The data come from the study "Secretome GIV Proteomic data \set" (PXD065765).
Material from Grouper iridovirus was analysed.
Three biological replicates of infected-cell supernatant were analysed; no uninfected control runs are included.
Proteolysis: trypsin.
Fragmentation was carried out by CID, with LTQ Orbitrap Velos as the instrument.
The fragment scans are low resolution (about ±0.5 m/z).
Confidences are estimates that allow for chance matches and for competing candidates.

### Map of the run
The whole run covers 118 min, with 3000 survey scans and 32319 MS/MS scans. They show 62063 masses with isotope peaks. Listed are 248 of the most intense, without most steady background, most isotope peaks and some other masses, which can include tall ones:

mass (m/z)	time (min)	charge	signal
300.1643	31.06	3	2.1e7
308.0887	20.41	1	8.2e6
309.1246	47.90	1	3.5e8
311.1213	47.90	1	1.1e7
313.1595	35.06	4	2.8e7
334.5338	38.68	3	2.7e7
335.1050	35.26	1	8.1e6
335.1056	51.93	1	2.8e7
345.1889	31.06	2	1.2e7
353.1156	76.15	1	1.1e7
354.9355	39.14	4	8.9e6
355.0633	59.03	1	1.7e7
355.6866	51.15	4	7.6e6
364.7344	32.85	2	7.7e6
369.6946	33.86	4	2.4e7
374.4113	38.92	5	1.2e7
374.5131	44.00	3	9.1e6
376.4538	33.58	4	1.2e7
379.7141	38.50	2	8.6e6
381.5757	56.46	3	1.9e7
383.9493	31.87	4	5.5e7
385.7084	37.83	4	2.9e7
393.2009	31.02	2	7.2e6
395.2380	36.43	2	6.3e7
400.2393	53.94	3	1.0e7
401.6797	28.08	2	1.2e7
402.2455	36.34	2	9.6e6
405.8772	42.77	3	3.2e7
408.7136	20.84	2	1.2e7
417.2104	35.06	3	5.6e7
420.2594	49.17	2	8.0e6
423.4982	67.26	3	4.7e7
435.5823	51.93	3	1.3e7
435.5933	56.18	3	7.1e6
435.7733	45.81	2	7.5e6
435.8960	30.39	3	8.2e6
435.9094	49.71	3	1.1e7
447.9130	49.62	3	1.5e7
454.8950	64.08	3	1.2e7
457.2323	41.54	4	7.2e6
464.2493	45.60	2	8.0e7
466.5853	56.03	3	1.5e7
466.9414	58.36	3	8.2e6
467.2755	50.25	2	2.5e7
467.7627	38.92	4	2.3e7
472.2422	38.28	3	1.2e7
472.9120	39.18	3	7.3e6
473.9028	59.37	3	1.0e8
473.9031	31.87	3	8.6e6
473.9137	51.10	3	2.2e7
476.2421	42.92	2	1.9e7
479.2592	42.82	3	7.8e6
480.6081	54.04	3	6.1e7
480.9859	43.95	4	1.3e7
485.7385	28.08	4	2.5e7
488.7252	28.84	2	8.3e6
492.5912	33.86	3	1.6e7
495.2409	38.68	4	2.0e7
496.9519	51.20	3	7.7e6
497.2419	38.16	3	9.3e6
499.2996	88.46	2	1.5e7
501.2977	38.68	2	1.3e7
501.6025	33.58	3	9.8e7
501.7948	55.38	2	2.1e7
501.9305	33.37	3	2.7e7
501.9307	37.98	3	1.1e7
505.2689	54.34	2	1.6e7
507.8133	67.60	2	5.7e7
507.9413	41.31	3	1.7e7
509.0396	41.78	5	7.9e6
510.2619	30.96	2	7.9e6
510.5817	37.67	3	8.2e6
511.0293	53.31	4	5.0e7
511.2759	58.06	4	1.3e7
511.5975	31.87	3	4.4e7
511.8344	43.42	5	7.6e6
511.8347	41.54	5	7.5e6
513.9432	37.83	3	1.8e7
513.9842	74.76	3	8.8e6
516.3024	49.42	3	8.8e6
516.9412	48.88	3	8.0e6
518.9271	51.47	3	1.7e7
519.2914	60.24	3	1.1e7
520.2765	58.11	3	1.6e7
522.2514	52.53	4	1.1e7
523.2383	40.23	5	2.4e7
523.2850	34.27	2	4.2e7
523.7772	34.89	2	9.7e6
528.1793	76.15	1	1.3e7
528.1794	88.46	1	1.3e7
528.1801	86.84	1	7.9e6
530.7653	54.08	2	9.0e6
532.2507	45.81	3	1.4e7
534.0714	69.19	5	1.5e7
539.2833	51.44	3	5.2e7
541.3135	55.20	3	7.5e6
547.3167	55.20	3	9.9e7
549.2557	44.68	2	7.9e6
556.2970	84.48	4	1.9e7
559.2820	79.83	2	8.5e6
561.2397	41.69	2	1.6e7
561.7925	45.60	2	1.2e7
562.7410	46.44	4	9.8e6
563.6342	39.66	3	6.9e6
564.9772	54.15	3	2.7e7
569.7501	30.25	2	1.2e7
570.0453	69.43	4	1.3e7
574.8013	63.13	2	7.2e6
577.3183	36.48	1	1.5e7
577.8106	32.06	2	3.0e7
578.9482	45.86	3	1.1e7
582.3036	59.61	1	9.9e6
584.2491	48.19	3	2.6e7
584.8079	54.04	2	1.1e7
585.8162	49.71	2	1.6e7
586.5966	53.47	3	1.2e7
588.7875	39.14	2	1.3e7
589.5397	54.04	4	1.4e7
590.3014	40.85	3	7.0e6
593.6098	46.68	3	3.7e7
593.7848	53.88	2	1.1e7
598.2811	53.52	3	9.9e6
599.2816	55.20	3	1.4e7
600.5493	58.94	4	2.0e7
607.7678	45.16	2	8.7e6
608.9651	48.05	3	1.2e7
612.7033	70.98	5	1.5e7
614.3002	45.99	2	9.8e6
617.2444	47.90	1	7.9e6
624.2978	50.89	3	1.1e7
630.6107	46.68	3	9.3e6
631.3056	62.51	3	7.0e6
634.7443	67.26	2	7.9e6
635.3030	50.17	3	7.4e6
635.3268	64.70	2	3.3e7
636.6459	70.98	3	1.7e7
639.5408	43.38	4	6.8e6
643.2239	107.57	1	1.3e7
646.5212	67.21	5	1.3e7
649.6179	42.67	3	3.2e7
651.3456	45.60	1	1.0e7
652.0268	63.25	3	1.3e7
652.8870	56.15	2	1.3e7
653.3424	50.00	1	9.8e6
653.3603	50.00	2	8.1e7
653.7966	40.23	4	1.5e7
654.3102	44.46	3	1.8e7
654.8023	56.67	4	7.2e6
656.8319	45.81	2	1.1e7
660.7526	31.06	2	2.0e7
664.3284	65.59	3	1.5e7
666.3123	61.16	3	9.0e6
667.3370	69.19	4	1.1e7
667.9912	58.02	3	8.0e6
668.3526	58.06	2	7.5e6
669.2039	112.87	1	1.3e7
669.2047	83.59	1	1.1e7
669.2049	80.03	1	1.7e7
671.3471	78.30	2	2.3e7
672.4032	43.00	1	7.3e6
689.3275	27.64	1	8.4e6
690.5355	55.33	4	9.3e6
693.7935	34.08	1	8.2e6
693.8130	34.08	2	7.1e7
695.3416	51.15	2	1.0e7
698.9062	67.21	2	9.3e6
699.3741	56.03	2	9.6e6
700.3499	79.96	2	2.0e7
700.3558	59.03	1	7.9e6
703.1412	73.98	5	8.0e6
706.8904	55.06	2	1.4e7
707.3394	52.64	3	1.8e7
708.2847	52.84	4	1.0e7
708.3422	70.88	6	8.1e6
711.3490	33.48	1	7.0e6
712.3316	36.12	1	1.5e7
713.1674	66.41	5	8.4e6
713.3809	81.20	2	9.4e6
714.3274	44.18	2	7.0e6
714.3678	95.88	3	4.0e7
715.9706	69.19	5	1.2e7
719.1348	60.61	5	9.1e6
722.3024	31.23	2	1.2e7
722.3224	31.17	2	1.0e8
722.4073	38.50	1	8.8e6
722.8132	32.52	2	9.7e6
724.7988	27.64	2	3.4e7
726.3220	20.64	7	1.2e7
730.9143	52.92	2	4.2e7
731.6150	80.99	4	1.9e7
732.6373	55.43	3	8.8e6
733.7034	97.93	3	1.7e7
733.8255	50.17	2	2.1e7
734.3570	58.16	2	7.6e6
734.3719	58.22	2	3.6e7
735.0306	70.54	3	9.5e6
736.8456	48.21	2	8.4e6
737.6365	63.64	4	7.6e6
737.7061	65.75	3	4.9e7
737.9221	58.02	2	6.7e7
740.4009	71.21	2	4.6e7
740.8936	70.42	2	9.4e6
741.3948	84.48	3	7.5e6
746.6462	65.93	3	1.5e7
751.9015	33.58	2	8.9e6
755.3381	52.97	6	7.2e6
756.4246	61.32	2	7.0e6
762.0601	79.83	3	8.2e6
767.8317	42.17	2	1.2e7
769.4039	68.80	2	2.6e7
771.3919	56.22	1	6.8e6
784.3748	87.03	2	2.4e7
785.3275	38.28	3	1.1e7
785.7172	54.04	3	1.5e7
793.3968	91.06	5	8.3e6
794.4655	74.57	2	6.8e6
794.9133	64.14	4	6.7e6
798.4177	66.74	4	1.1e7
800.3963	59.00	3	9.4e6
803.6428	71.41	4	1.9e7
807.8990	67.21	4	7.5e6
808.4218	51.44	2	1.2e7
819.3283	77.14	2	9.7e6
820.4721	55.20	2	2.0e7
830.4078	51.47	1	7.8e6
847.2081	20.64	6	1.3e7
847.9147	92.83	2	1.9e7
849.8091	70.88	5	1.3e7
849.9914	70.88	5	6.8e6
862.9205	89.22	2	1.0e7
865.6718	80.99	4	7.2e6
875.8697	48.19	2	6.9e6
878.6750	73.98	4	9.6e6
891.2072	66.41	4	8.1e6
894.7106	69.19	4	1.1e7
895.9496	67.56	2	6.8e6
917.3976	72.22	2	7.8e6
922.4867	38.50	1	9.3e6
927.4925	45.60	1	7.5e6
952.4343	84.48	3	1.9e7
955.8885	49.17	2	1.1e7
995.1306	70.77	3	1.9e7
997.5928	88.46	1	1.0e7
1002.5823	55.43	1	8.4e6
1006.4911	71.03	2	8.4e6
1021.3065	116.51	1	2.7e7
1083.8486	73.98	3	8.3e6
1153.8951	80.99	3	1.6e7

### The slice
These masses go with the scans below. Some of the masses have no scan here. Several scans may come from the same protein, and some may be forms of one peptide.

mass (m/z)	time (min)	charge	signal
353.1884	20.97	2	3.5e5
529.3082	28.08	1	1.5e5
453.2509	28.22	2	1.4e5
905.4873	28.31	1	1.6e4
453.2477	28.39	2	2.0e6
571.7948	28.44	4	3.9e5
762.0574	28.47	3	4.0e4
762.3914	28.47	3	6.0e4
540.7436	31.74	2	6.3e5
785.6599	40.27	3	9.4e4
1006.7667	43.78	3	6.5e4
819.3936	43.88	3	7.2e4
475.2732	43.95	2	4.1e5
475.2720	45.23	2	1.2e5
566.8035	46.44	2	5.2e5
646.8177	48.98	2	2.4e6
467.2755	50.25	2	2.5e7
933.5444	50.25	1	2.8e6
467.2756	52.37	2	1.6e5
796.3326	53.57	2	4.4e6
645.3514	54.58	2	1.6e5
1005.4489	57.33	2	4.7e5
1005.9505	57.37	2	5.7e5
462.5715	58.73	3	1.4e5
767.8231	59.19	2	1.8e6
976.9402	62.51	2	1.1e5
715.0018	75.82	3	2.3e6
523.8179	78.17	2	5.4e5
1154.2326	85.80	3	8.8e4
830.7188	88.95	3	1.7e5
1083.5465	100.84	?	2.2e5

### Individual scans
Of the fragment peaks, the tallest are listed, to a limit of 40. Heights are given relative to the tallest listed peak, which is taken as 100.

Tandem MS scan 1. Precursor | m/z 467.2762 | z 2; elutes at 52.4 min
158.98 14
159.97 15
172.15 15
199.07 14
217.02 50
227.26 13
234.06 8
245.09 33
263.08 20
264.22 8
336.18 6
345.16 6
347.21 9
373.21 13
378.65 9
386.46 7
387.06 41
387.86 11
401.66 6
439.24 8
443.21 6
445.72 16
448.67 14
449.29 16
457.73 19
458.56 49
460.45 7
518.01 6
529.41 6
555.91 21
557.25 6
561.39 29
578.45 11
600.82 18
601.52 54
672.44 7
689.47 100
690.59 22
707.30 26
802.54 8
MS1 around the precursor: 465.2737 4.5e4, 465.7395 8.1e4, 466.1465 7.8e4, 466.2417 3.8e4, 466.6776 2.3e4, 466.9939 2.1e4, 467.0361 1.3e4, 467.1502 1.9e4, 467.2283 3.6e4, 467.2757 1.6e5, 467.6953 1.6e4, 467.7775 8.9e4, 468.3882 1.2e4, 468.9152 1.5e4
Peptide: MIQTILSK
Assignment confidence: 0.99
Other possibilities: none close
From: Insulin-like domain-containing protein (GIV32, Q5GAI4)
Assigned peaks:
- y_2, 234.06
- y_3, 347.21
- y_4, 460.45
- y_5, 561.39
- y_6, 689.47
- y_7, 802.54
- y_7^2+, 401.66
- b_2, 245.09
- b_3, 373.21
- y_4-NH3, 443.21
- y_6-H2O^2+, 336.18
- b_2-H2O, 227.26
- a_2, 217.02
- p-H2O^2+, 458.56
- y_6 M+1, 690.59

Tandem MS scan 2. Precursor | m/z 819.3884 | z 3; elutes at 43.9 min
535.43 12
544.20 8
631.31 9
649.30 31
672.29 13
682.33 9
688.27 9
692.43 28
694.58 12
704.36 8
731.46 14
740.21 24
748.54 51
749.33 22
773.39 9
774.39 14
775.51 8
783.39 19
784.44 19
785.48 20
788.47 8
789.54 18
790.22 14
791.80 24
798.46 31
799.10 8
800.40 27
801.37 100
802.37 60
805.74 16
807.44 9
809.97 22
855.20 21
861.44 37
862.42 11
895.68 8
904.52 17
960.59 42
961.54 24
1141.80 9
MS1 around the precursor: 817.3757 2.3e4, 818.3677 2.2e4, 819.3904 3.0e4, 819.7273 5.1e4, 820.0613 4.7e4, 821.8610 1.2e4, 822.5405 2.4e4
Peptide: GQEGPKGEQGDANDIVIVNSDGTR
Assignment confidence: 0.90
Other possibilities: none close
From: Collagen-like protein (GIV21, Q5GAJ5)
Assigned peaks:
- y_6, 649.30
- y_8, 861.44
- y_9, 960.59
- y_15^2+, 773.39
- b_8, 783.39
- b_14^2+, 692.43
- b_16^2+, 798.46
- b_17^2+, 855.20
- b_18^2+, 904.52
- b_23^2+, 1141.80
- y_6-H2O, 631.31
- b_16-H2O^2+, 789.54
- b_18-H2O^2+, 895.68
- y_7 or b_15^2+, 748.54
- y_8 M+1, 862.42

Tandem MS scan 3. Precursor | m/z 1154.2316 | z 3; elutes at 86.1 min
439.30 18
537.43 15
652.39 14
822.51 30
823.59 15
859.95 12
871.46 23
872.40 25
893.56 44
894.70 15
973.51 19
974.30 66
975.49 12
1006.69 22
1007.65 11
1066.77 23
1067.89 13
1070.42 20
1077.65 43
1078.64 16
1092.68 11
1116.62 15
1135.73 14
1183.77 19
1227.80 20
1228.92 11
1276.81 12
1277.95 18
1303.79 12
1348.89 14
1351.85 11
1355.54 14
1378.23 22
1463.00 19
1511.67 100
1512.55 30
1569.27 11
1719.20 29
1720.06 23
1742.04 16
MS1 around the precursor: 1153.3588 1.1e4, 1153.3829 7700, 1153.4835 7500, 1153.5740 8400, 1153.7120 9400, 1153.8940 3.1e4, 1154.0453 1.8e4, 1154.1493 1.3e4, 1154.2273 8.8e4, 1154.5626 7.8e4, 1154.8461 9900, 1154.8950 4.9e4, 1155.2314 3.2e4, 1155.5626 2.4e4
Peptide: unidentified

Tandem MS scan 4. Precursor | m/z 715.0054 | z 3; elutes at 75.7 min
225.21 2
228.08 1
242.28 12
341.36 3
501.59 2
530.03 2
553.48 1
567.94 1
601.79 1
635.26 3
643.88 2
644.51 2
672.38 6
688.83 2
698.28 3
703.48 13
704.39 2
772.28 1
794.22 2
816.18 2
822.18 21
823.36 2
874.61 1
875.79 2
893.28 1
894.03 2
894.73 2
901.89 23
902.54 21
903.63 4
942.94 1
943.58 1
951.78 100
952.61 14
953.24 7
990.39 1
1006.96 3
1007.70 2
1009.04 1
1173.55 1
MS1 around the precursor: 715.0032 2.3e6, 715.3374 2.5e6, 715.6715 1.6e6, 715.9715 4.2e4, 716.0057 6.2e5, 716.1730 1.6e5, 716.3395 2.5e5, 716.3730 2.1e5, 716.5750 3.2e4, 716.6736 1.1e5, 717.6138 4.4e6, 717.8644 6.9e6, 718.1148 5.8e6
Peptide: LQVC[Carbamidomethyl]GGELIDALTEHC[Carbamidomethyl]GDR
Assignment confidence: 0.90
Other possibilities: none close
From: Insulin-like domain-containing protein (GIV32, Q5GAI4)
Assigned peaks:
- y_10, 1173.55
- y_15^2+, 822.18
- y_16^2+, 901.89
- y_17^2+, 951.78
- b_2, 242.28
- b_3, 341.36

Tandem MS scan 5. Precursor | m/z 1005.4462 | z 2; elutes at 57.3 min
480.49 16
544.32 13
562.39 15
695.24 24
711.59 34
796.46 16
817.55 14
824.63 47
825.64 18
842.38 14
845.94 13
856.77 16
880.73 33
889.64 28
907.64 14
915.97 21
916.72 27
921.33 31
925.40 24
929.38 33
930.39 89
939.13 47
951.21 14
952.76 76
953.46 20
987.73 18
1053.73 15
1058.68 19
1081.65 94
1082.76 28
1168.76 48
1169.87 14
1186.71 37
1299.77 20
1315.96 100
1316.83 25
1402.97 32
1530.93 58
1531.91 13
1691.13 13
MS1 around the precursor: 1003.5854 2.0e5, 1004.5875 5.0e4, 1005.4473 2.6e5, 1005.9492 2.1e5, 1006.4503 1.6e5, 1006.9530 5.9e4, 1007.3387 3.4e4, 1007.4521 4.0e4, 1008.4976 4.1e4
Peptide: YVREYLQESFSQC[Carbamidomethyl]SVD
Assignment confidence: 0.99
Other possibilities: none close
From: Ig-like domain-containing protein (GIV14, Q5GAK2)
Assigned peaks:
- y_4, 480.49
- y_6, 695.24
- y_7, 842.38
- y_8, 929.38
- y_9, 1058.68
- y_10, 1186.71
- y_11, 1299.77
- b_5, 711.59
- b_6, 824.63
- b_7, 952.76
- b_8, 1081.65
- b_9, 1168.76
- b_10, 1315.96
- b_11, 1402.97
- b_12, 1530.93
- b_13, 1691.13
- b_14^2+, 889.64
- b_15^2+, 939.13
- a_8, 1053.73
- b_6 M+1, 825.64
- b_8 M+1, 1082.76
- b_9 M+1, 1169.87
- b_10 M+1, 1316.83
- b_12 M+1, 1531.91

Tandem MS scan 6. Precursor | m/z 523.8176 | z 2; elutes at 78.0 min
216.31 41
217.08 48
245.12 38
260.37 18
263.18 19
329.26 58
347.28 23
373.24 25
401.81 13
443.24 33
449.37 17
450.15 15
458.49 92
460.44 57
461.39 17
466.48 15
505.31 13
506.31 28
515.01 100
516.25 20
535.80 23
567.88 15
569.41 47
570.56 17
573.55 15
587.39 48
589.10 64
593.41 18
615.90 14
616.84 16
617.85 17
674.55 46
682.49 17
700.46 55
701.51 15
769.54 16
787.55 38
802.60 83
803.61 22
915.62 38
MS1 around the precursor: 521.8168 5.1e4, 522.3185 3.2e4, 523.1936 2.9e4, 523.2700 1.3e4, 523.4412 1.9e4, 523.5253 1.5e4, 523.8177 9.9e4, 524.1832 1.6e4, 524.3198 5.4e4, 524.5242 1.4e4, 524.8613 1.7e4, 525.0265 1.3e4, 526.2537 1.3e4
Against scan 1, the neutral mass is about 113.08 Da heavier. The peaks in common include that scan's b_2 and b_3. Shifted by that mass: that scan's y_2 to 347.28 (y_3 here), y_3 to 460.44 (y_4 here), y_4 to 573.55 (y_5 here), y_5 to 674.55 (y_6 here), y_6 to 802.60 (y_7 here).
Peptide: MIQTILSKL
Assignment confidence: 0.99
Other possibilities: none close
From: Insulin-like domain-containing protein (GIV32, Q5GAI4)
Assigned peaks:
- y_2, 260.37
- y_3, 347.28
- y_4, 460.44
- y_5, 573.55
- y_6, 674.55
- y_7, 802.60
- y_7^2+, 401.81
- y_8, 915.62
- b_2, 245.12
- b_3, 373.24
- b_5, 587.39
- b_6, 700.46
- b_7, 787.55
- b_5-H2O, 569.41
- b_6-H2O, 682.49
- b_7-H2O, 769.54
- a_2, 217.08
- y_8-H2O^2+ or b_8-H2O^2+, 449.37
- y_8^2+ or b_8^2+, 458.49
- p-H2O^2+, 515.01
- y_4 M+1, 461.39
- b_5-H2O M+1, 570.56
- b_6 M+1, 701.51
- y_7 M+1, 803.61

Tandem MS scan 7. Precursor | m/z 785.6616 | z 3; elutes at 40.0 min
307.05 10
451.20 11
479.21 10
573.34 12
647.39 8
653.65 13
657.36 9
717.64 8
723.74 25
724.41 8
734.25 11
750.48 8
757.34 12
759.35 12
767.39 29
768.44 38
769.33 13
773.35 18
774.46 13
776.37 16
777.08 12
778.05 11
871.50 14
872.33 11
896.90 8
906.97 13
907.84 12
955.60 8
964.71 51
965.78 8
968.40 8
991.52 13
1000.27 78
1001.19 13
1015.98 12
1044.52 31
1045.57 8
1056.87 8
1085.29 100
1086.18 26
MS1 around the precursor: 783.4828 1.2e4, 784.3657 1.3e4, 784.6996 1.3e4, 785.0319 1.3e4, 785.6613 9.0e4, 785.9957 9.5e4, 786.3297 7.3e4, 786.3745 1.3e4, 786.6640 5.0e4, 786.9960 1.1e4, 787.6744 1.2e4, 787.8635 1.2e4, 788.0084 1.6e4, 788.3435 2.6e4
Peptide: SVGLADAC[Carbamidomethyl]C[Carbamidomethyl]KNEC[Carbamidomethyl]NEN[Deamidated]ELDR
Assignment confidence: 0.85
Other possibilities: none close
From: Insulin-like domain-containing protein (GIV32, Q5GAI4)
Assigned peaks:
- y_6, 776.37
- y_13^2+, 871.50
- y_14^2+, 906.97
- y_15^2+, 964.71
- y_16^2+, 1000.27
- y_17^2+, 1056.87
- y_18^2+, 1085.29
- y_18^3+, 723.74
- b_12^2+, 653.65
- y_6-NH3, 759.35
- y_15-H2O^2+, 955.60
- b_10-H2O, 1044.52
- b_13-H2O^2+, 724.41
- b_10-H2O M+1, 1045.57

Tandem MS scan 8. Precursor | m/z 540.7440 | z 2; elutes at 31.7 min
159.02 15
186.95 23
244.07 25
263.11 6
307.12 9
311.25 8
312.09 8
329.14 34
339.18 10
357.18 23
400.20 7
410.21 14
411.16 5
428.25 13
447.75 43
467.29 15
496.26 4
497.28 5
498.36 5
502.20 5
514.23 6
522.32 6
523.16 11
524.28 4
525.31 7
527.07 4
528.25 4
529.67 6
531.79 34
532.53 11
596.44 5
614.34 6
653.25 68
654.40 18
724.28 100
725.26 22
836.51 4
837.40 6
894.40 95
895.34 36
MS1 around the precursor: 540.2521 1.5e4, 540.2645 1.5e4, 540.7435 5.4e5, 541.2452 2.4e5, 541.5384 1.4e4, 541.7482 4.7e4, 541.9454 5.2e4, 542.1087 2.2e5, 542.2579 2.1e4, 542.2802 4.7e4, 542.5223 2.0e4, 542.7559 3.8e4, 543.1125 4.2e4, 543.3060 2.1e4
Peptide: SVGLADAC[Carbamidomethyl]C[Carbamidomethyl]K
Assignment confidence: 0.99
Other possibilities: none close
From: Insulin-like domain-containing protein (GIV32, Q5GAI4)
Assigned peaks:
- y_2, 307.12
- y_3, 467.29
- y_5, 653.25
- y_6, 724.28
- y_7, 837.40
- y_8, 894.40
- y_8^2+, 447.75
- y_9^2+, 497.28
- b_3, 244.07
- b_4, 357.18
- b_5, 428.25
- b_7, 614.34
- b_4-H2O, 339.18
- b_5-H2O, 410.21
- b_6-H2O, 525.31
- b_7-H2O, 596.44
- a_2, 159.02
- a_4, 329.14
- a_5, 400.20
- p-H2O^2+, 531.79
- p-NH3^2+, 532.53
- b_5-H2O M+1, 411.16
- y_5 M+1, 654.40
- y_6 M+1, 725.26
- y_8 M+1, 895.34

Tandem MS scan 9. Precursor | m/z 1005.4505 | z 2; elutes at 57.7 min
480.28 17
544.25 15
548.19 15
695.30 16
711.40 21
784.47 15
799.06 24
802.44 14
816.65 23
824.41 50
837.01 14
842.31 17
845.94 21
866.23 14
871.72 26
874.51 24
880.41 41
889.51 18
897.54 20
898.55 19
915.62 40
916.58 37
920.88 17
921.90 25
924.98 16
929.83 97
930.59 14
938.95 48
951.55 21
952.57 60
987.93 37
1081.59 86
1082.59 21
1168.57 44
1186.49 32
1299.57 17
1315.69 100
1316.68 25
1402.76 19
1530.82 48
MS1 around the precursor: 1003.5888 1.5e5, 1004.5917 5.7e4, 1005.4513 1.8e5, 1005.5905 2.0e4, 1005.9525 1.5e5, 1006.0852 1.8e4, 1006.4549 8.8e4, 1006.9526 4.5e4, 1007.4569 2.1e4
Same precursor as scan 5 and at about the same time. Recurring here: that scan's b_12, b_14^2+, b_15^2+, y_4, y_6, y_7, y_10 and y_11.
Peptide: YVREYLQESFSQC[Carbamidomethyl]SVD
Assignment confidence: 0.99
Other possibilities: none close
From: Ig-like domain-containing protein (GIV14, Q5GAK2)
Assigned peaks:
- y_4, 480.28
- y_6, 695.30
- y_7, 842.31
- y_10, 1186.49
- y_11, 1299.57
- y_14^2+, 874.51
- b_4, 548.19
- b_5, 711.40
- b_6, 824.41
- b_7, 952.57
- b_8, 1081.59
- b_9, 1168.57
- b_10, 1315.69
- b_11, 1402.76
- b_12, 1530.82
- b_13^2+, 845.94
- b_14^2+, 889.51
- b_15^2+, 938.95
- b_8 M+1, 1082.59
- b_10 M+1, 1316.68

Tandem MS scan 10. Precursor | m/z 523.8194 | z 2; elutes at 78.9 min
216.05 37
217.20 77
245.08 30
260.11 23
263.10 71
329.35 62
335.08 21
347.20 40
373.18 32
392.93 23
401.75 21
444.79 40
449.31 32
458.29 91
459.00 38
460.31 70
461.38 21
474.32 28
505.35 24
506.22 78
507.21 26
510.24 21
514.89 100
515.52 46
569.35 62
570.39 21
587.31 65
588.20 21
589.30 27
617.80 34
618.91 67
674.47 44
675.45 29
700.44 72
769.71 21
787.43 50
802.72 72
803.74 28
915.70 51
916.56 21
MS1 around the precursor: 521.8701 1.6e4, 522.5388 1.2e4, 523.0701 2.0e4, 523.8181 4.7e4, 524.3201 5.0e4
The same precursor as scan 6. Recurring here: that scan's b_6, b_7, y_2, y_3, y_4, y_6, y_7^2+ and y_8.
Peptide: MIQTILSKL
Assignment confidence: 0.99
Other possibilities: none close
From: Insulin-like domain-containing protein (GIV32, Q5GAI4)
Assigned peaks:
- y_2, 260.11
- y_3, 347.20
- y_4, 460.31
- y_6, 674.47
- y_7^2+, 401.75
- y_8, 915.70
- b_2, 245.08
- b_3, 373.18
- b_4, 474.32
- b_5, 587.31
- b_6, 700.44
- b_7, 787.43
- y_7-H2O^2+, 392.93
- b_5-H2O, 569.35
- a_2, 217.20
- y_8^2+ or b_8^2+, 458.29
- p-H2O^2+, 514.89
- y_4 M+1, 461.38
- b_5-H2O M+1, 570.39
- b_5 M+1, 588.20
- y_8 M+1, 916.56

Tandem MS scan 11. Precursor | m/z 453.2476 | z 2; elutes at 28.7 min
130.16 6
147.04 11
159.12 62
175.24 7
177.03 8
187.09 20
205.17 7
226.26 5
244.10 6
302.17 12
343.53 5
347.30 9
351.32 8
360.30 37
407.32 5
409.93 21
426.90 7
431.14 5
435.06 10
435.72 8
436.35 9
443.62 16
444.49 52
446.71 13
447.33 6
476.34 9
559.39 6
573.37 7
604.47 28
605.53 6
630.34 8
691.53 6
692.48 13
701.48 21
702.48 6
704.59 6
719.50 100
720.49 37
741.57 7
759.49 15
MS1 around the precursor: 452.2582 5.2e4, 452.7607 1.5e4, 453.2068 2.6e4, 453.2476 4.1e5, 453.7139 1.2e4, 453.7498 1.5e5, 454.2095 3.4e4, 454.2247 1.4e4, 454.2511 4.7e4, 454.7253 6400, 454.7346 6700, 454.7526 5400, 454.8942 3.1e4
Peptide: SVDKETVK
Assignment confidence: 0.99
Other possibilities: none close
From: Ig-like domain-containing protein (GIV14, Q5GAK2)
Assigned peaks:
- y_1, 147.04
- y_3, 347.30
- y_4, 476.34
- y_5, 604.47
- y_6, 719.50
- y_6^2+, 360.30
- y_7^2+, 409.93
- b_2, 187.09
- b_3, 302.17
- b_5, 559.39
- b_7, 759.49
- y_1-NH3, 130.16
- y_6-H2O, 701.48
- b_7-H2O, 741.57
- a_2, 159.12
- p-H2O^2+, 444.49
- y_5 M+1, 605.53
- y_6 M+1, 720.49

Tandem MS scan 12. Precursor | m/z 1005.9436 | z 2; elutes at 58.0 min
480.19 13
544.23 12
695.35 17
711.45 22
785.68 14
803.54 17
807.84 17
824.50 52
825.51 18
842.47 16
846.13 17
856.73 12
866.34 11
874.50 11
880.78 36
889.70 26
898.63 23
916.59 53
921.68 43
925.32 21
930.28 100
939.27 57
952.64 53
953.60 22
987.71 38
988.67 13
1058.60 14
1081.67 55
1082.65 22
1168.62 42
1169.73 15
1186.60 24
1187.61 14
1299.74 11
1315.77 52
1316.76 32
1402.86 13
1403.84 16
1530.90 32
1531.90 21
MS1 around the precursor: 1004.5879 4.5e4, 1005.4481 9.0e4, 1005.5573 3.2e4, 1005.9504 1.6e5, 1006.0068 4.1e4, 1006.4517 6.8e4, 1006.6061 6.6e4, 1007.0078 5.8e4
Peptide: YVREYLQESFSQC[Carbamidomethyl]SVD via the M+1 peak
Assignment confidence: 0.85
Other possibilities: none close
From: Ig-like domain-containing protein (GIV14, Q5GAK2)
Assigned peaks:
- y_4, 480.19
- y_6, 695.35
- y_7, 842.47
- y_9, 1058.60
- y_10, 1186.60
- y_11, 1299.74
- y_14^2+, 874.50
- b_5, 711.45
- b_6, 824.50
- b_7, 952.64
- b_8, 1081.67
- b_9, 1168.62
- b_10, 1315.77
- b_11, 1402.86
- b_12, 1530.90
- b_13^2+, 846.13
- b_14^2+, 889.70
- b_15^2+, 939.27
- b_6 M+1, 825.51
- b_7 M+1, 953.60
- b_8 M+1, 1082.65
- b_9 M+1, 1169.73
- y_10 M+1, 1187.61
- b_10 M+1, 1316.76
- b_12 M+1, 1531.90

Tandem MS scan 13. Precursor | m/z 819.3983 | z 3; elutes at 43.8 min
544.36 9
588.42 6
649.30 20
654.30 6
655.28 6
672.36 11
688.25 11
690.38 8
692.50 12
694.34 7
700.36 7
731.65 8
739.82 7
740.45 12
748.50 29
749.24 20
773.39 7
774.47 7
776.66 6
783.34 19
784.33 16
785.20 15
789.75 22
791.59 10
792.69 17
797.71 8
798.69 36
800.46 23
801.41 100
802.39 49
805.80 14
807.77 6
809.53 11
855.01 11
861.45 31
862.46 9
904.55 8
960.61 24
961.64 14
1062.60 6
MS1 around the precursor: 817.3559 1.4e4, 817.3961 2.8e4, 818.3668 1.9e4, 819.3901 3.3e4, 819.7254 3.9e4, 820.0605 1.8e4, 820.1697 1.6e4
Same precursor as scan 2 and at about the same time. Shared peaks include that scan's b_14^2+, b_16^2+, b_17^2+, b_18^2+, y_6, y_8, y_9 and y_15^2+.
Peptide: GQEGPKGEQGDANDIVIVNSDGTR
Assignment confidence: 0.90
Other possibilities: none close
From: Collagen-like protein (GIV21, Q5GAJ5)
Assigned peaks:
- y_6, 649.30
- y_7, 748.50
- y_8, 861.45
- y_9, 960.61
- y_15^2+, 773.39
- y_23^3+, 800.46
- b_7, 654.30
- b_8, 783.34
- b_14^2+, 692.50
- b_16^2+, 798.69
- b_17^2+, 855.01
- b_18^2+, 904.55
- b_15-H2O^2+, 739.82
- y_8 M+1, 862.46

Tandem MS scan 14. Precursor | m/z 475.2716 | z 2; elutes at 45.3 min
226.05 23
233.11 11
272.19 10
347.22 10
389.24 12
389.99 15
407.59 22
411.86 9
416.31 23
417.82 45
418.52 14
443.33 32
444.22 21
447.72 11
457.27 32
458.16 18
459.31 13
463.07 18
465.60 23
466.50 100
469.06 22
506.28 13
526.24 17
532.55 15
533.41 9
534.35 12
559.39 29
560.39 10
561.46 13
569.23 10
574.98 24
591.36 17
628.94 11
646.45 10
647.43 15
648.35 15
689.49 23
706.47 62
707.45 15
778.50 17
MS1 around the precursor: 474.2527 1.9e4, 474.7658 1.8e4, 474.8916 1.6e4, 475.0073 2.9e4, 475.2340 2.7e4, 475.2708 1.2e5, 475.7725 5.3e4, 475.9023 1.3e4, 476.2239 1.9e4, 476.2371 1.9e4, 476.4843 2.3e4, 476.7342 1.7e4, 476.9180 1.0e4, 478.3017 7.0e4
Against scan 1, the neutral mass is about 15.99 Da heavier. Recurring here: that scan's y_3, y_5 and y_6. Moved by the same mass: scan 1's b_3 to 389.24.
Peptide: M[Oxidation]IQTILSK
Assignment confidence: 0.90
Other possibilities: none close
From: Insulin-like domain-containing protein (GIV32, Q5GAI4)
Assigned peaks:
- y_3, 347.22
- y_5, 561.46
- y_6, 689.49
- b_3, 389.24
- y_4-NH3, 443.33
- a_2, 233.11
- p-H2O^2+, 466.50

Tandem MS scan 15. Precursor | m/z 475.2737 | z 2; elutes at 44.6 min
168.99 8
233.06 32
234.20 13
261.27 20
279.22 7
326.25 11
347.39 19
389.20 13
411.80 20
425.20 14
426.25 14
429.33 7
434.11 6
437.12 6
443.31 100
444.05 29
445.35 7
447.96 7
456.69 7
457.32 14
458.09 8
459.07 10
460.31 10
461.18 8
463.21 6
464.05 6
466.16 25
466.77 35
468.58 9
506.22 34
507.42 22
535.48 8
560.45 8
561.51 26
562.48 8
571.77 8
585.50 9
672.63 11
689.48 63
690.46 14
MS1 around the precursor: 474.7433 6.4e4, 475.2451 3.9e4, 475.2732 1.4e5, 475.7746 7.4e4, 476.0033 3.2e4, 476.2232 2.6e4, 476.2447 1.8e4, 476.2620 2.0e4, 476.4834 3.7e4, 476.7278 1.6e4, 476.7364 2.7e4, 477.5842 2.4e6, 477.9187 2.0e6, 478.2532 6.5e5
The same precursor as scan 14. Shared peaks include scan 14's b_3, y_3, y_5 and y_6.
Peptide: M[Oxidation]IQTILSK
Assignment confidence: 0.99
Other possibilities: none close
From: Insulin-like domain-containing protein (GIV32, Q5GAI4)
Assigned peaks:
- y_3, 347.39
- y_4, 460.31
- y_5, 561.51
- y_6, 689.48
- b_2, 261.27
- b_3, 389.20
- y_4-NH3, 443.31
- b_5-H2O, 585.50
- a_2, 233.06
- p-H2O^2+, 466.16
- y_5 M+1, 562.48
- y_6 M+1, 690.46

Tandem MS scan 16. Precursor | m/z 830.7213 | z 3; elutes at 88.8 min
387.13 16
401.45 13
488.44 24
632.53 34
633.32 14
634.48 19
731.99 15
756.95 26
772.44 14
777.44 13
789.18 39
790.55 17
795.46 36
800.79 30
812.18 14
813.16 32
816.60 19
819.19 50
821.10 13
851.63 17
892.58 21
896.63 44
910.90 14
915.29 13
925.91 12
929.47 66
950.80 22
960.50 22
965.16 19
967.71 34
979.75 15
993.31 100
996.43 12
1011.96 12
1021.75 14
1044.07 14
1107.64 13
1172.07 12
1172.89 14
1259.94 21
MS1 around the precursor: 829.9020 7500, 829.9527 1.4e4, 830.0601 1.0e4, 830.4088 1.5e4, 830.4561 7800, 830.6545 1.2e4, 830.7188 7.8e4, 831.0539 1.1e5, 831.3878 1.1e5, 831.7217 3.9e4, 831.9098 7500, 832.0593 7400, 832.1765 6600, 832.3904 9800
Peptide: [Acetyl]-TC[Carbamidomethyl]TTGAGVTSGFIDLATYDNLDR
Assignment confidence: 0.90
Other possibilities: none close
From: Major capsid protein (F8TLQ3)
Assigned peaks:
- y_5, 632.53
- y_6, 795.46
- y_7, 896.63
- y_8, 967.71
- y_13^2+, 756.95
- y_14^2+, 800.79
- y_19^2+, 993.31
- b_6, 634.48
- b_8, 790.55
- b_4-H2O, 488.44
- b_8-H2O, 772.44
- b_10-H2O, 960.50
- b_16-H2O^2+, 789.18

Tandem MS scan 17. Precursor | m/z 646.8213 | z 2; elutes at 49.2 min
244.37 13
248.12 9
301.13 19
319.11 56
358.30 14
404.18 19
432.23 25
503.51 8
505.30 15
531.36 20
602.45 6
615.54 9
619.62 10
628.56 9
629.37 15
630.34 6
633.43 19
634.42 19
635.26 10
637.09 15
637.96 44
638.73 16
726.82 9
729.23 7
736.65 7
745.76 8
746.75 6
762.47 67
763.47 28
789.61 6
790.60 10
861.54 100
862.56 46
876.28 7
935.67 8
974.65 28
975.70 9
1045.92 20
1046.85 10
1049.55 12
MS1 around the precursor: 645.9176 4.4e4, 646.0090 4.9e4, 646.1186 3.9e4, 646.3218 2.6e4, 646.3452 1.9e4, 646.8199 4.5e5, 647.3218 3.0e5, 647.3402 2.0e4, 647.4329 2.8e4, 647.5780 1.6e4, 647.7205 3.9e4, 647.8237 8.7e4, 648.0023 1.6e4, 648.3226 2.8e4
Peptide: C[Carbamidomethyl]SAIVEQFNPK
Assignment confidence: 0.99
Other possibilities: none close
From: Ig-like domain-containing protein (GIV14, Q5GAK2)
Assigned peaks:
- y_2, 244.37
- y_3, 358.30
- y_4, 505.30
- y_5, 633.43
- y_6, 762.47
- y_7, 861.54
- y_8, 974.65
- b_2, 248.12
- b_3, 319.11
- b_4, 432.23
- b_5, 531.36
- b_9, 1049.55
- b_3-H2O, 301.13
- p-H2O^2+, 637.96
- y_6 M+1, 763.47
- y_7 M+1, 862.56
- y_8 M+1, 975.70

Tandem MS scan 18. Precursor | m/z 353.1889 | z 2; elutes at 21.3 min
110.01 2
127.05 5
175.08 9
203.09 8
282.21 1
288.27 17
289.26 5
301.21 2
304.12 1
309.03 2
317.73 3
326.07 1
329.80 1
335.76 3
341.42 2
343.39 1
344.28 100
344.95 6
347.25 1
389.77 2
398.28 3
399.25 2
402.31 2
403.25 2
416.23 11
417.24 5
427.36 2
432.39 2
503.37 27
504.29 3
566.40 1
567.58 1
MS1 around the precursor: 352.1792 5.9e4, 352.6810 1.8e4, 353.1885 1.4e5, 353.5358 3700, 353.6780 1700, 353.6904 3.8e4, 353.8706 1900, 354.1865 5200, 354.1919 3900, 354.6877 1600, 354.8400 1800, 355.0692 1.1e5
Peptide: AMAGTVR
Assignment confidence: 0.95
Other possibilities: none close
From: Major capsid protein (F8TLQ3)
Assigned peaks:
- y_5, 503.37
- y_6^2+, 317.73
- b_2, 203.09
- y_1 or a_2, 175.08
- p-H2O^2+, 344.28
- y_5 M+1, 504.29

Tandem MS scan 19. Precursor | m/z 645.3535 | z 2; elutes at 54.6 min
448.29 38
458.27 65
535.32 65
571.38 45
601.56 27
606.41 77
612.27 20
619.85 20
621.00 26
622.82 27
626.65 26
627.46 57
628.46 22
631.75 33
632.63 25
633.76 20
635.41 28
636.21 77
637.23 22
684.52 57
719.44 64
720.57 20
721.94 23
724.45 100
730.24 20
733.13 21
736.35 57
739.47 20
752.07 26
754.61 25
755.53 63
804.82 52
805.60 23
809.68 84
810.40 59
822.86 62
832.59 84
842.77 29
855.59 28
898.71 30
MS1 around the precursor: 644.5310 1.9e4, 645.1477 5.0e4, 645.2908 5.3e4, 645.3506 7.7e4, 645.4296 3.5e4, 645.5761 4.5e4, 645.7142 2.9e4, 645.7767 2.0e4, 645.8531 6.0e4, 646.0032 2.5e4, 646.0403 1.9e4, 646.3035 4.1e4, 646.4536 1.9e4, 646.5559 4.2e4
Peptide: ASDAIILASDVSK
Assignment confidence: 0.90
Other possibilities: none close
From: Methyl-accepting transducer domain-containing protein (GIV76, Q5GAE0)
Assigned peaks:
- y_4, 448.29
- y_5, 535.32
- y_6, 606.41
- y_7, 719.44
- y_8, 832.59
- b_5, 458.27
- b_6, 571.38
- b_7, 684.52
- b_8, 755.53
- p-H2O^2+, 636.21
- y_7 M+1, 720.57

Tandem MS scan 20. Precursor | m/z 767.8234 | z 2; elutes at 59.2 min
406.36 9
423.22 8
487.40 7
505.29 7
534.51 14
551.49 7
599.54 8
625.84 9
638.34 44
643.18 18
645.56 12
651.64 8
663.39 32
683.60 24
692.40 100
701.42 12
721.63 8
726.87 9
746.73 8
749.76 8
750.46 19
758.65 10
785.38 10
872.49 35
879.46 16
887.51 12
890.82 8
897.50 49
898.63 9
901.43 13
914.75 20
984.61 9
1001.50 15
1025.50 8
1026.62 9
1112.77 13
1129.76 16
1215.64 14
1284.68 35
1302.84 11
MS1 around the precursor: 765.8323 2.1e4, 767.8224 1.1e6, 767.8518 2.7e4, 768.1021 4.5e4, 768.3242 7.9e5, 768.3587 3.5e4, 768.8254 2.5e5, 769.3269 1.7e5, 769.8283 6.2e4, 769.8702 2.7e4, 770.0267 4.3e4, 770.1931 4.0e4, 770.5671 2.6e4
Peptide: EYLQESFSQCSVD
Assignment confidence: 0.99
Other possibilities: none close
From: Ig-like domain-containing protein (GIV14, Q5GAK2)
Assigned peaks:
- y_4, 423.22
- y_5, 551.49
- y_6, 638.34
- y_7, 785.38
- y_8, 872.49
- y_9, 1001.50
- y_10, 1129.76
- b_3, 406.36
- b_4, 534.51
- b_5, 663.39
- b_6, 750.46
- b_7, 897.50
- b_8, 984.61
- b_10, 1215.64
- b_7-H2O, 879.46
- b_11-H2O, 1284.68
- b_7 M+1, 898.63

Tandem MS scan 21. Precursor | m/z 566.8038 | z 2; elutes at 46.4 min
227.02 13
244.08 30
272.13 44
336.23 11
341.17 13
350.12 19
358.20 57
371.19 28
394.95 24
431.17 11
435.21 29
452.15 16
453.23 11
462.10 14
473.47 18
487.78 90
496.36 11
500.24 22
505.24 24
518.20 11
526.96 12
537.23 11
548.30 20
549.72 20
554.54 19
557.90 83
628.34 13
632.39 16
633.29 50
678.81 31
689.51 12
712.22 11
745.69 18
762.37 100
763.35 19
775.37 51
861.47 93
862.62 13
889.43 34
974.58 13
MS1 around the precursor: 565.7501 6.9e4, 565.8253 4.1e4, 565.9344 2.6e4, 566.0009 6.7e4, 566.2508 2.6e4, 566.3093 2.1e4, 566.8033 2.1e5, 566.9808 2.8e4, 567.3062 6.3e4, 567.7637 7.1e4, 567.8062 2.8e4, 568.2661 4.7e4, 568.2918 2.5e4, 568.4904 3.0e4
Compared with scan 17, the neutral mass is about 160.03 Da lighter. Recurring here: that scan's y_3, y_4, y_5, y_6, y_7 and y_8. Moved by the same mass: that scan's b_4 to 272.13 (b_3 here), b_5 to 371.19 (b_4 here), b_9 to 889.43 (b_8 here).
Peptide: SAIVEQFNPK
Assignment confidence: 0.99
Other possibilities: none close
From: Ig-like domain-containing protein (GIV14, Q5GAK2)
Assigned peaks:
- y_3, 358.20
- y_4, 505.24
- y_5, 633.29
- y_6, 762.37
- y_7, 861.47
- y_7^2+, 431.17
- y_8, 974.58
- y_8^2+, 487.78
- b_3, 272.13
- b_4, 371.19
- b_5, 500.24
- b_6, 628.34
- b_7, 775.37
- b_8, 889.43
- y_2-NH3, 227.02
- y_3-NH3, 341.17
- y_2 or a_3, 244.08
- p-H2O^2+, 557.90
- y_6 M+1, 763.35
- y_7 M+1, 862.62

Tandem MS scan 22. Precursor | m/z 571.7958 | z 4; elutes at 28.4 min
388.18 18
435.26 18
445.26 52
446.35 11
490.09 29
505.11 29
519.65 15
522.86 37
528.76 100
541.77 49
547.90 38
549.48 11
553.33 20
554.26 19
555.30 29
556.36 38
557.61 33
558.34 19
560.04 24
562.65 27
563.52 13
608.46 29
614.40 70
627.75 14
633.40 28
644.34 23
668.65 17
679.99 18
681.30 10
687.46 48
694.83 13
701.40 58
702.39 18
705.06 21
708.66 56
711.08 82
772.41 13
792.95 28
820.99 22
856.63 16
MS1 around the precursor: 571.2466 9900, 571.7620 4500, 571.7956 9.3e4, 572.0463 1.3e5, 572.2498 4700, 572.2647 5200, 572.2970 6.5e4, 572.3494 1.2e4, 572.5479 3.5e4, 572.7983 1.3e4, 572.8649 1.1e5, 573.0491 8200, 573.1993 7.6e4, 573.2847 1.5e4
Peptide: GPAGPSGKPTKPAPDGPAGAQGPSGK
Assignment confidence: 0.90
Other possibilities: none close
From: Collagen-like protein (GIV21, Q5GAJ5)
Assigned peaks:
- y_4, 388.18
- y_5, 445.26
- y_7, 644.34
- y_8, 701.40
- y_9, 772.41
- y_10^2+, 435.26
- y_23^3+, 687.46
- y_24^3+, 711.08
- b_15^2+, 679.99
- b_16^2+, 708.66
- b_18^3+, 528.76
- b_19^2+, 820.99
- b_19^3+, 547.90
- b_20^2+, 856.63
- y_6-H2O, 555.30
- y_5 M+1, 446.35
- y_8 M+1, 702.39

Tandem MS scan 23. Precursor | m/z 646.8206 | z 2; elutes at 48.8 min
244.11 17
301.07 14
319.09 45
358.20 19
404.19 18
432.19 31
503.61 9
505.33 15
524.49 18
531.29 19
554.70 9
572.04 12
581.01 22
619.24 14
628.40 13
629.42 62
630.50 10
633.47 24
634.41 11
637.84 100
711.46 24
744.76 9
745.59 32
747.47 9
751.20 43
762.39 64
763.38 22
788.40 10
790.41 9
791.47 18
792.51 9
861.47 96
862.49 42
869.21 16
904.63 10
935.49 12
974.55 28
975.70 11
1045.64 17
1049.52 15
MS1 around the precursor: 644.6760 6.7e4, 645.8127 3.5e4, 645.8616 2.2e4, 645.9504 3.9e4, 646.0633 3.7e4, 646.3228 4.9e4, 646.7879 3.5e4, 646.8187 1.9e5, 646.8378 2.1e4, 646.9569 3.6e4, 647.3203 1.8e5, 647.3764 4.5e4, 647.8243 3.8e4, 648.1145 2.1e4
Same precursor as scan 17 and at about the same time. Shared peaks include scan 17's b_9, y_2, y_3, y_4, y_5, y_6, y_7 and y_8.
Peptide: C[Carbamidomethyl]SAIVEQFNPK
Assignment confidence: 0.99
Other possibilities: none close
From: Ig-like domain-containing protein (GIV14, Q5GAK2)
Assigned peaks:
- y_2, 244.11
- y_3, 358.20
- y_4, 505.33
- y_5, 633.47
- y_6, 762.39
- y_7, 861.47
- y_8, 974.55
- y_9, 1045.64
- b_3, 319.09
- b_4, 432.19
- b_5, 531.29
- b_7, 788.40
- b_8, 935.49
- b_9, 1049.52
- b_3-H2O, 301.07
- a_4, 404.19
- p-H2O^2+, 637.84
- y_5 M+1, 634.41
- y_6 M+1, 763.38
- y_7 M+1, 862.49
- y_8 M+1, 975.70

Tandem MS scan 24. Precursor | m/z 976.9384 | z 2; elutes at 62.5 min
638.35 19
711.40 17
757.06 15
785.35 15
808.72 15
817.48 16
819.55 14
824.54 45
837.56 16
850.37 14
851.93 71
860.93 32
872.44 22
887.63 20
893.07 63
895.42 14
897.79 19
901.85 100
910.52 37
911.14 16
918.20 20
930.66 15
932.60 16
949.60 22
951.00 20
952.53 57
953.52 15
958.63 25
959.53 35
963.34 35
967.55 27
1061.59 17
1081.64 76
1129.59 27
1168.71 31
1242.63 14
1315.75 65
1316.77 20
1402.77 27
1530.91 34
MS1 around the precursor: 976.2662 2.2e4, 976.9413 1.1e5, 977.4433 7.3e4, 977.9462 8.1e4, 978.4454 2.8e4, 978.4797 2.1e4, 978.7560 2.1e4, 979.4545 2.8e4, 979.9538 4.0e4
Against scan 5, this peptide measures about 57.02 Da lighter. The peaks in common include that scan's b_5, b_6, b_7, b_8, b_9, b_10, b_11 and b_12. Moved by the same mass, divided by the ion's charge: that scan's b_14^2+ to 860.93, b_15^2+ to 910.52, y_6 to 638.35, y_7 to 785.35, y_8 to 872.44.
Peptide: YVREYLQESFSQCSVD
Assignment confidence: 0.99
Other possibilities: none close
From: Ig-like domain-containing protein (GIV14, Q5GAK2)
Assigned peaks:
- y_6, 638.35
- y_7, 785.35
- y_8, 872.44
- y_10, 1129.59
- y_11, 1242.63
- y_15^2+, 895.42
- b_5, 711.40
- b_6, 824.54
- b_7, 952.53
- b_8, 1081.64
- b_9, 1168.71
- b_10, 1315.75
- b_11, 1402.77
- b_12, 1530.91
- b_13^2+, 817.48
- b_14^2+, 860.93
- b_15^2+, 910.52
- b_7 M+1, 953.52
- b_10 M+1, 1316.77

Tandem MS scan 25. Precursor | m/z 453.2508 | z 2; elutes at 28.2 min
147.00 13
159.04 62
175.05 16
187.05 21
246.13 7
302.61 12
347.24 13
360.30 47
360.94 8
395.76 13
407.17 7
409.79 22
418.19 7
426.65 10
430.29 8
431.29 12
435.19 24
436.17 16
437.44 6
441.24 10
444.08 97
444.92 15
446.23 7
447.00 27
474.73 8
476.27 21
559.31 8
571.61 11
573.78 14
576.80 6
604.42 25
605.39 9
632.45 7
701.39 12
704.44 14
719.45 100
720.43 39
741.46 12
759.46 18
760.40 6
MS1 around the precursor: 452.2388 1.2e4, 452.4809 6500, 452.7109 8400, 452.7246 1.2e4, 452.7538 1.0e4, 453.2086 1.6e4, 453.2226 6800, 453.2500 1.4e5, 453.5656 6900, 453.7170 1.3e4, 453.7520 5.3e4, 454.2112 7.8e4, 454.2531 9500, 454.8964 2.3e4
The same precursor as scan 11 and at about the same time. The peaks in common include that scan's b_7, y_1, y_3, y_4, y_5, y_6, y_6^2+ and y_7^2+.
Peptide: SVDKETVK
Assignment confidence: 0.99
Other possibilities: none close
From: Ig-like domain-containing protein (GIV14, Q5GAK2)
Assigned peaks:
- y_1, 147.00
- y_2, 246.13
- y_3, 347.24
- y_4, 476.27
- y_5, 604.42
- y_6, 719.45
- y_6^2+, 360.30
- y_7^2+, 409.79
- b_2, 187.05
- b_4, 430.29
- b_5, 559.31
- b_7, 759.46
- y_6-H2O, 701.39
- b_7-H2O, 741.46
- a_2, 159.04
- a_6, 632.45
- p-H2O^2+, 444.08
- y_5 M+1, 605.39
- y_6 M+1, 720.43
- b_7 M+1, 760.40

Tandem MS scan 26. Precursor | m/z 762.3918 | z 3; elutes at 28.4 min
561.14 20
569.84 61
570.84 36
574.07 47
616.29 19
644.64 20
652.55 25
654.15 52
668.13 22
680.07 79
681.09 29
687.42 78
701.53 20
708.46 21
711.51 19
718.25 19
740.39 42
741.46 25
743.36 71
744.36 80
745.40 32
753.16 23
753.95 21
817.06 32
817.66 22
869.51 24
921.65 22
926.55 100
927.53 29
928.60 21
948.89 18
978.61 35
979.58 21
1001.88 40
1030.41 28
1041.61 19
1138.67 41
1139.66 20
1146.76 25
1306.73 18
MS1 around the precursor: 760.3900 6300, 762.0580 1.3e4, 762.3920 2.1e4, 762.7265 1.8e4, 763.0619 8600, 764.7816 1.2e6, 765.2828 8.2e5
Peptide: GPAGPSGKPTKPAPDGPAGAQGPSGK via the M+1 peak
Assignment confidence: 0.90
Other possibilities: none close
From: Collagen-like protein (GIV21, Q5GAJ5)
Assigned peaks:
- y_8, 701.53
- y_10, 869.51
- y_11, 926.55
- y_12, 1041.61
- y_13, 1138.67
- y_13^2+, 569.84
- y_15, 1306.73
- y_15^2+, 654.15
- y_16^2+, 718.25
- y_18^2+, 817.06
- y_22^2+, 1001.88
- y_22^3+, 668.13
- y_23^2+, 1030.41
- y_23^3+, 687.42
- y_25^3+, 743.36
- b_8, 652.55
- b_11, 978.61
- b_13, 1146.76
- b_13^2+, 574.07
- b_15^2+, 680.07
- b_16^2+, 708.46
- b_22^2+, 948.89
- y_11 M+1, 927.53
- b_11 M+1, 979.58
- y_13 M+1, 1139.66

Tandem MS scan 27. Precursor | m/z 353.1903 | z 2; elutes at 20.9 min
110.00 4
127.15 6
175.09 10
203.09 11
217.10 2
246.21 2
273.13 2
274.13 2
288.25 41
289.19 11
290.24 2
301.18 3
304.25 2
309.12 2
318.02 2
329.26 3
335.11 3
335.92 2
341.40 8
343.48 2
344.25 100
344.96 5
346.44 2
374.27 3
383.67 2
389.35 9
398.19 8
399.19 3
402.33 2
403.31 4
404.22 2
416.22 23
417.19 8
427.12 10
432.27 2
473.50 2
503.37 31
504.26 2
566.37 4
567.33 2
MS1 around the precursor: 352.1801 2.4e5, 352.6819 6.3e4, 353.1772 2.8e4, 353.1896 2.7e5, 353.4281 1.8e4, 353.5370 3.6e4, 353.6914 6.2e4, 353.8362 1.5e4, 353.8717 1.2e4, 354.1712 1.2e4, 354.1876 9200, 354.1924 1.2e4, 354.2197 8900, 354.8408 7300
Peptide: AMAGTVR
Assignment confidence: 0.95
Other possibilities: none close
From: Major capsid protein (F8TLQ3)
Assigned peaks:
- y_5, 503.37
- b_2, 203.09
- y_1 or a_2, 175.09
- p-H2O^2+, 344.25
- y_5 M+1, 504.26

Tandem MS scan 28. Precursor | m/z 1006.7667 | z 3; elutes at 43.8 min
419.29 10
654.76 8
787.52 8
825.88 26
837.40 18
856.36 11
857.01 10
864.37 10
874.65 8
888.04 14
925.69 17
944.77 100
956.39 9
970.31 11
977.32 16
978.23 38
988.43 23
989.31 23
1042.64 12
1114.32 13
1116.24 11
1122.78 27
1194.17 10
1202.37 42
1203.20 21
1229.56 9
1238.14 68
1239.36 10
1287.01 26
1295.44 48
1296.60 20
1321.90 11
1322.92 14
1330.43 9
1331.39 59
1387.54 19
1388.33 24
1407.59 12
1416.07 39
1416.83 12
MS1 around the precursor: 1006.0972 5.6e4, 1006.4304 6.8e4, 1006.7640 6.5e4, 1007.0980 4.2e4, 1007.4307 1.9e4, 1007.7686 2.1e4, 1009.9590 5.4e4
Peptide: SVGLADAC[Carbamidomethyl]C[Carbamidomethyl]KN[Deamidated]EC[Carbamidomethyl]NENELDRYC[Carbamidomethyl]NPK via the M+1 peak
Assignment confidence: 0.45
Other possibilities: SVGLADAC[Carbamidomethyl]C[Carbamidomethyl]KNEC[Carbamidomethyl]N[Deamidated]ENELDRYC[Carbamidomethyl]NPK via the M+1 peak (0.30); SVGLADAC[Carbamidomethyl]C[Carbamidomethyl]KNEC[Carbamidomethyl]NEN[Deamidated]ELDRYC[Carbamidomethyl]NPK via the M+1 peak (0.10)
From: Insulin-like domain-containing protein (GIV32, Q5GAI4)
Assigned peaks, assuming the first:
- y_6, 837.40
- y_6^2+, 419.29
- y_10^2+, 654.76
- y_13^2+, 856.36
- y_15^2+, 978.23
- y_16^2+, 1042.64
- y_17^2+, 1122.78
- y_18^2+, 1202.37
- y_19^2+, 1238.14
- y_19^3+, 825.88
- y_20^2+, 1295.44
- y_20^3+, 864.37
- y_21^2+, 1331.39
- y_23^2+, 1416.07
- y_23^3+, 944.77
- b_22^2+, 1330.43
- y_22^3+ or b_23^3+, 925.69
- y_22^2+ or b_23^2+, 1387.54

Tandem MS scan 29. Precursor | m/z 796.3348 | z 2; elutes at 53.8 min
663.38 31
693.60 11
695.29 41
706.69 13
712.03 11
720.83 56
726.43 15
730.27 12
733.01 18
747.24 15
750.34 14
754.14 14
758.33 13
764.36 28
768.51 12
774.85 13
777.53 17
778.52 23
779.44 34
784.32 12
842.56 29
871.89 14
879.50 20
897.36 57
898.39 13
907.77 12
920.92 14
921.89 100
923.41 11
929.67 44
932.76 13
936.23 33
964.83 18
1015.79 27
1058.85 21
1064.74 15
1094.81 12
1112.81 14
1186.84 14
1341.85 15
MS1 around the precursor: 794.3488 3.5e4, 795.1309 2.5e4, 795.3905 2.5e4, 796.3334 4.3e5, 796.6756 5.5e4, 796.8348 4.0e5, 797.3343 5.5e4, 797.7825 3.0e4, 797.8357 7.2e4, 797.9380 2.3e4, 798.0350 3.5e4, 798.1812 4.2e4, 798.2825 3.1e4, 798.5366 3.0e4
Relative to scan 20, this peptide measures about 57.02 Da heavier. Recurring here: scan 20's b_5, b_6 and b_7. Shifted by that mass: that scan's y_6 to 695.29, y_7 to 842.56, y_8 to 929.67, y_9 to 1058.85, y_10 to 1186.84.
Peptide: EYLQESFSQC[Carbamidomethyl]SVD
Assignment confidence: 0.99
Other possibilities: none close
From: Ig-like domain-containing protein (GIV14, Q5GAK2)
Assigned peaks:
- y_6, 695.29
- y_7, 842.56
- y_8, 929.67
- y_9, 1058.85
- y_10, 1186.84
- b_5, 663.38
- b_6, 750.34
- b_7, 897.36
- b_9, 1112.81
- b_7-H2O, 879.50
- b_9-H2O, 1094.81
- b_11-H2O, 1341.85
- b_7 M+1, 898.39

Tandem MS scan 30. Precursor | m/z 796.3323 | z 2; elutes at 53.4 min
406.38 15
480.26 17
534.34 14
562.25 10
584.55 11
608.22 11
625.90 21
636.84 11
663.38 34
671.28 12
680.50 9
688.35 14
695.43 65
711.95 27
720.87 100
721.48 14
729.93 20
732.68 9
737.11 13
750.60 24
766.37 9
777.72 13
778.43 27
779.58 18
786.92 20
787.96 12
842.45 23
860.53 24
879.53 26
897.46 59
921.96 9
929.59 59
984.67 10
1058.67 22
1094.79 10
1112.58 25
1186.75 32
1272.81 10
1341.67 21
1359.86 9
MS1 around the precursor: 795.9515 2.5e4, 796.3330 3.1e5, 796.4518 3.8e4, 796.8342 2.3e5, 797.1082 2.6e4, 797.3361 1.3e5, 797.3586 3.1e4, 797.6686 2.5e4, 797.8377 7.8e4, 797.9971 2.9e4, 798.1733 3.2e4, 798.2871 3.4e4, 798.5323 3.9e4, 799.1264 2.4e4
Same precursor as scan 29 and at about the same time. Recurring here: scan 29's b_6, b_7, b_9, y_6, y_7, y_8, y_9 and y_10.
Peptide: EYLQESFSQC[Carbamidomethyl]SVD
Assignment confidence: 0.99
Other possibilities: none close
From: Ig-like domain-containing protein (GIV14, Q5GAK2)
Assigned peaks:
- y_4, 480.26
- y_5, 608.22
- y_6, 695.43
- y_7, 842.45
- y_8, 929.59
- y_9, 1058.67
- y_10, 1186.75
- b_3, 406.38
- b_4, 534.34
- b_5, 663.38
- b_6, 750.60
- b_7, 897.46
- b_8, 984.67
- b_9, 1112.58
- b_10, 1272.81
- b_11, 1359.86
- b_7-H2O, 879.53
- b_11-H2O, 1341.67

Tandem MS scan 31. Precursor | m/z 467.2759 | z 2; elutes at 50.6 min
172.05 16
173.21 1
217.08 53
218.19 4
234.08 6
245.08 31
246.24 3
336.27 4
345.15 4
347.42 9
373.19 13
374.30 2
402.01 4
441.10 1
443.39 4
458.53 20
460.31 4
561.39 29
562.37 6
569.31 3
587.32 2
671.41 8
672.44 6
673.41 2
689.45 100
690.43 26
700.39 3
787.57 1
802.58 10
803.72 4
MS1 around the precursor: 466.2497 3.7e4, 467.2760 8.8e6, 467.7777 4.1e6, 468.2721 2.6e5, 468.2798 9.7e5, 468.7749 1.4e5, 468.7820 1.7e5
The same precursor as scan 1, but 2 min earlier. The peaks in common include that scan's b_2, b_3, y_2, y_3, y_4, y_5, y_6 and y_7.
Peptide: MIQTILSK
Assignment confidence: 0.99
Other possibilities: none close
From: Insulin-like domain-containing protein (GIV32, Q5GAI4)
Assigned peaks:
- y_2, 234.08
- y_3, 347.42
- y_4, 460.31
- y_5, 561.39
- y_6, 689.45
- y_7, 802.58
- b_2, 245.08
- b_3, 373.19
- b_5, 587.32
- b_6, 700.39
- y_4-NH3, 443.39
- y_6-H2O, 671.41
- y_6-H2O^2+, 336.27
- b_5-H2O, 569.31
- a_2, 217.08
- p-H2O^2+, 458.53
- b_3 M+1, 374.30
- y_5 M+1, 562.37
- y_6 M+1, 690.43
- y_7 M+1, 803.72

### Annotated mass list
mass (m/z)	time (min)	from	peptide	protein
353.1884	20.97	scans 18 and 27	AMAGTVR	Major capsid protein (F8TLQ3)
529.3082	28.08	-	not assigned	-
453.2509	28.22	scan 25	SVDKETVK	GIV14
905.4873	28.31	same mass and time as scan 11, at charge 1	SVDKETVK	GIV14
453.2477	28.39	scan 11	SVDKETVK	GIV14
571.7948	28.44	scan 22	GPAGPSGKPTKPAPDGPAGAQGPSGK	GIV21
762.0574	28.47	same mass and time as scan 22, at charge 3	GPAGPSGKPTKPAPDGPAGAQGPSGK	GIV21
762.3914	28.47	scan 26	GPAGPSGKPTKPAPDGPAGAQGPSGK via the M+1 peak	GIV21
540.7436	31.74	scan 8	SVGLADAC[Carbamidomethyl]C[Carbamidomethyl]K	GIV32
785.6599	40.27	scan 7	SVGLADAC[Carbamidomethyl]C[Carbamidomethyl]KNEC[Carbamidomethyl]NEN[Deamidated]ELDR	GIV32
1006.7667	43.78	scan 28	SVGLADAC[Carbamidomethyl]C[Carbamidomethyl]KN[Deamidated]EC[Carbamidomethyl]NENELDRYC[Carbamidomethyl]NPK via the M+1 peak (uncertain)	GIV32
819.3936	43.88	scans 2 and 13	GQEGPKGEQGDANDIVIVNSDGTR	GIV21
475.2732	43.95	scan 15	M[Oxidation]IQTILSK	GIV32
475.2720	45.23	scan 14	M[Oxidation]IQTILSK	GIV32
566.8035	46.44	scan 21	SAIVEQFNPK	GIV14
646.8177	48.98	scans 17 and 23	C[Carbamidomethyl]SAIVEQFNPK	GIV14
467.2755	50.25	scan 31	MIQTILSK	GIV32
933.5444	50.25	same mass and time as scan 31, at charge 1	MIQTILSK	GIV32
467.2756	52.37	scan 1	MIQTILSK	GIV32
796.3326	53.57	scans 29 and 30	EYLQESFSQC[Carbamidomethyl]SVD	GIV14
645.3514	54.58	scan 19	ASDAIILASDVSK	GIV76
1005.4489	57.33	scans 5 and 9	YVREYLQESFSQC[Carbamidomethyl]SVD	GIV14
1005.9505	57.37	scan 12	YVREYLQESFSQC[Carbamidomethyl]SVD via the M+1 peak	GIV14
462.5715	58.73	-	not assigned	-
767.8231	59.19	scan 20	EYLQESFSQCSVD	GIV14
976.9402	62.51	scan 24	YVREYLQESFSQCSVD	GIV14
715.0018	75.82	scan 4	LQVC[Carbamidomethyl]GGELIDALTEHC[Carbamidomethyl]GDR	GIV32
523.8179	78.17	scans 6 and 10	MIQTILSKL	GIV32
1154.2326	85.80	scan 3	not assigned	-
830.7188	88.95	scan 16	[Acetyl]-TC[Carbamidomethyl]TTGAGVTSGFIDLATYDNLDR	Major capsid protein (F8TLQ3)
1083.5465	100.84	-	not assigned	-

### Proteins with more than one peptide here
- Scans 1, 4, 6, 7, 8, 10, 14, 15, 28 and 31: 6 peptides of Insulin-like domain-containing protein (GIV32, Q5GAI4). These scans cover residues 21-39, 53-77 and 246-254 of its 264 residues.
- Scans 2, 13, 22 and 26: 2 peptides of Collagen-like protein (GIV21, Q5GAJ5). These scans cover residues 53-78 and 150-173 of its 245 residues.
- Scans 5, 9, 11, 12, 17, 20, 21, 23, 24, 25, 29 and 30: 5 peptides of Ig-like domain-containing protein (GIV14, Q5GAK2). These scans cover residues 129-147 and 339-354 of its 354 residues.
- Scans 16, 18 and 27: 2 peptides of Major capsid protein (F8TLQ3). These scans cover residues 2-24 and 263-269 of its 463 residues.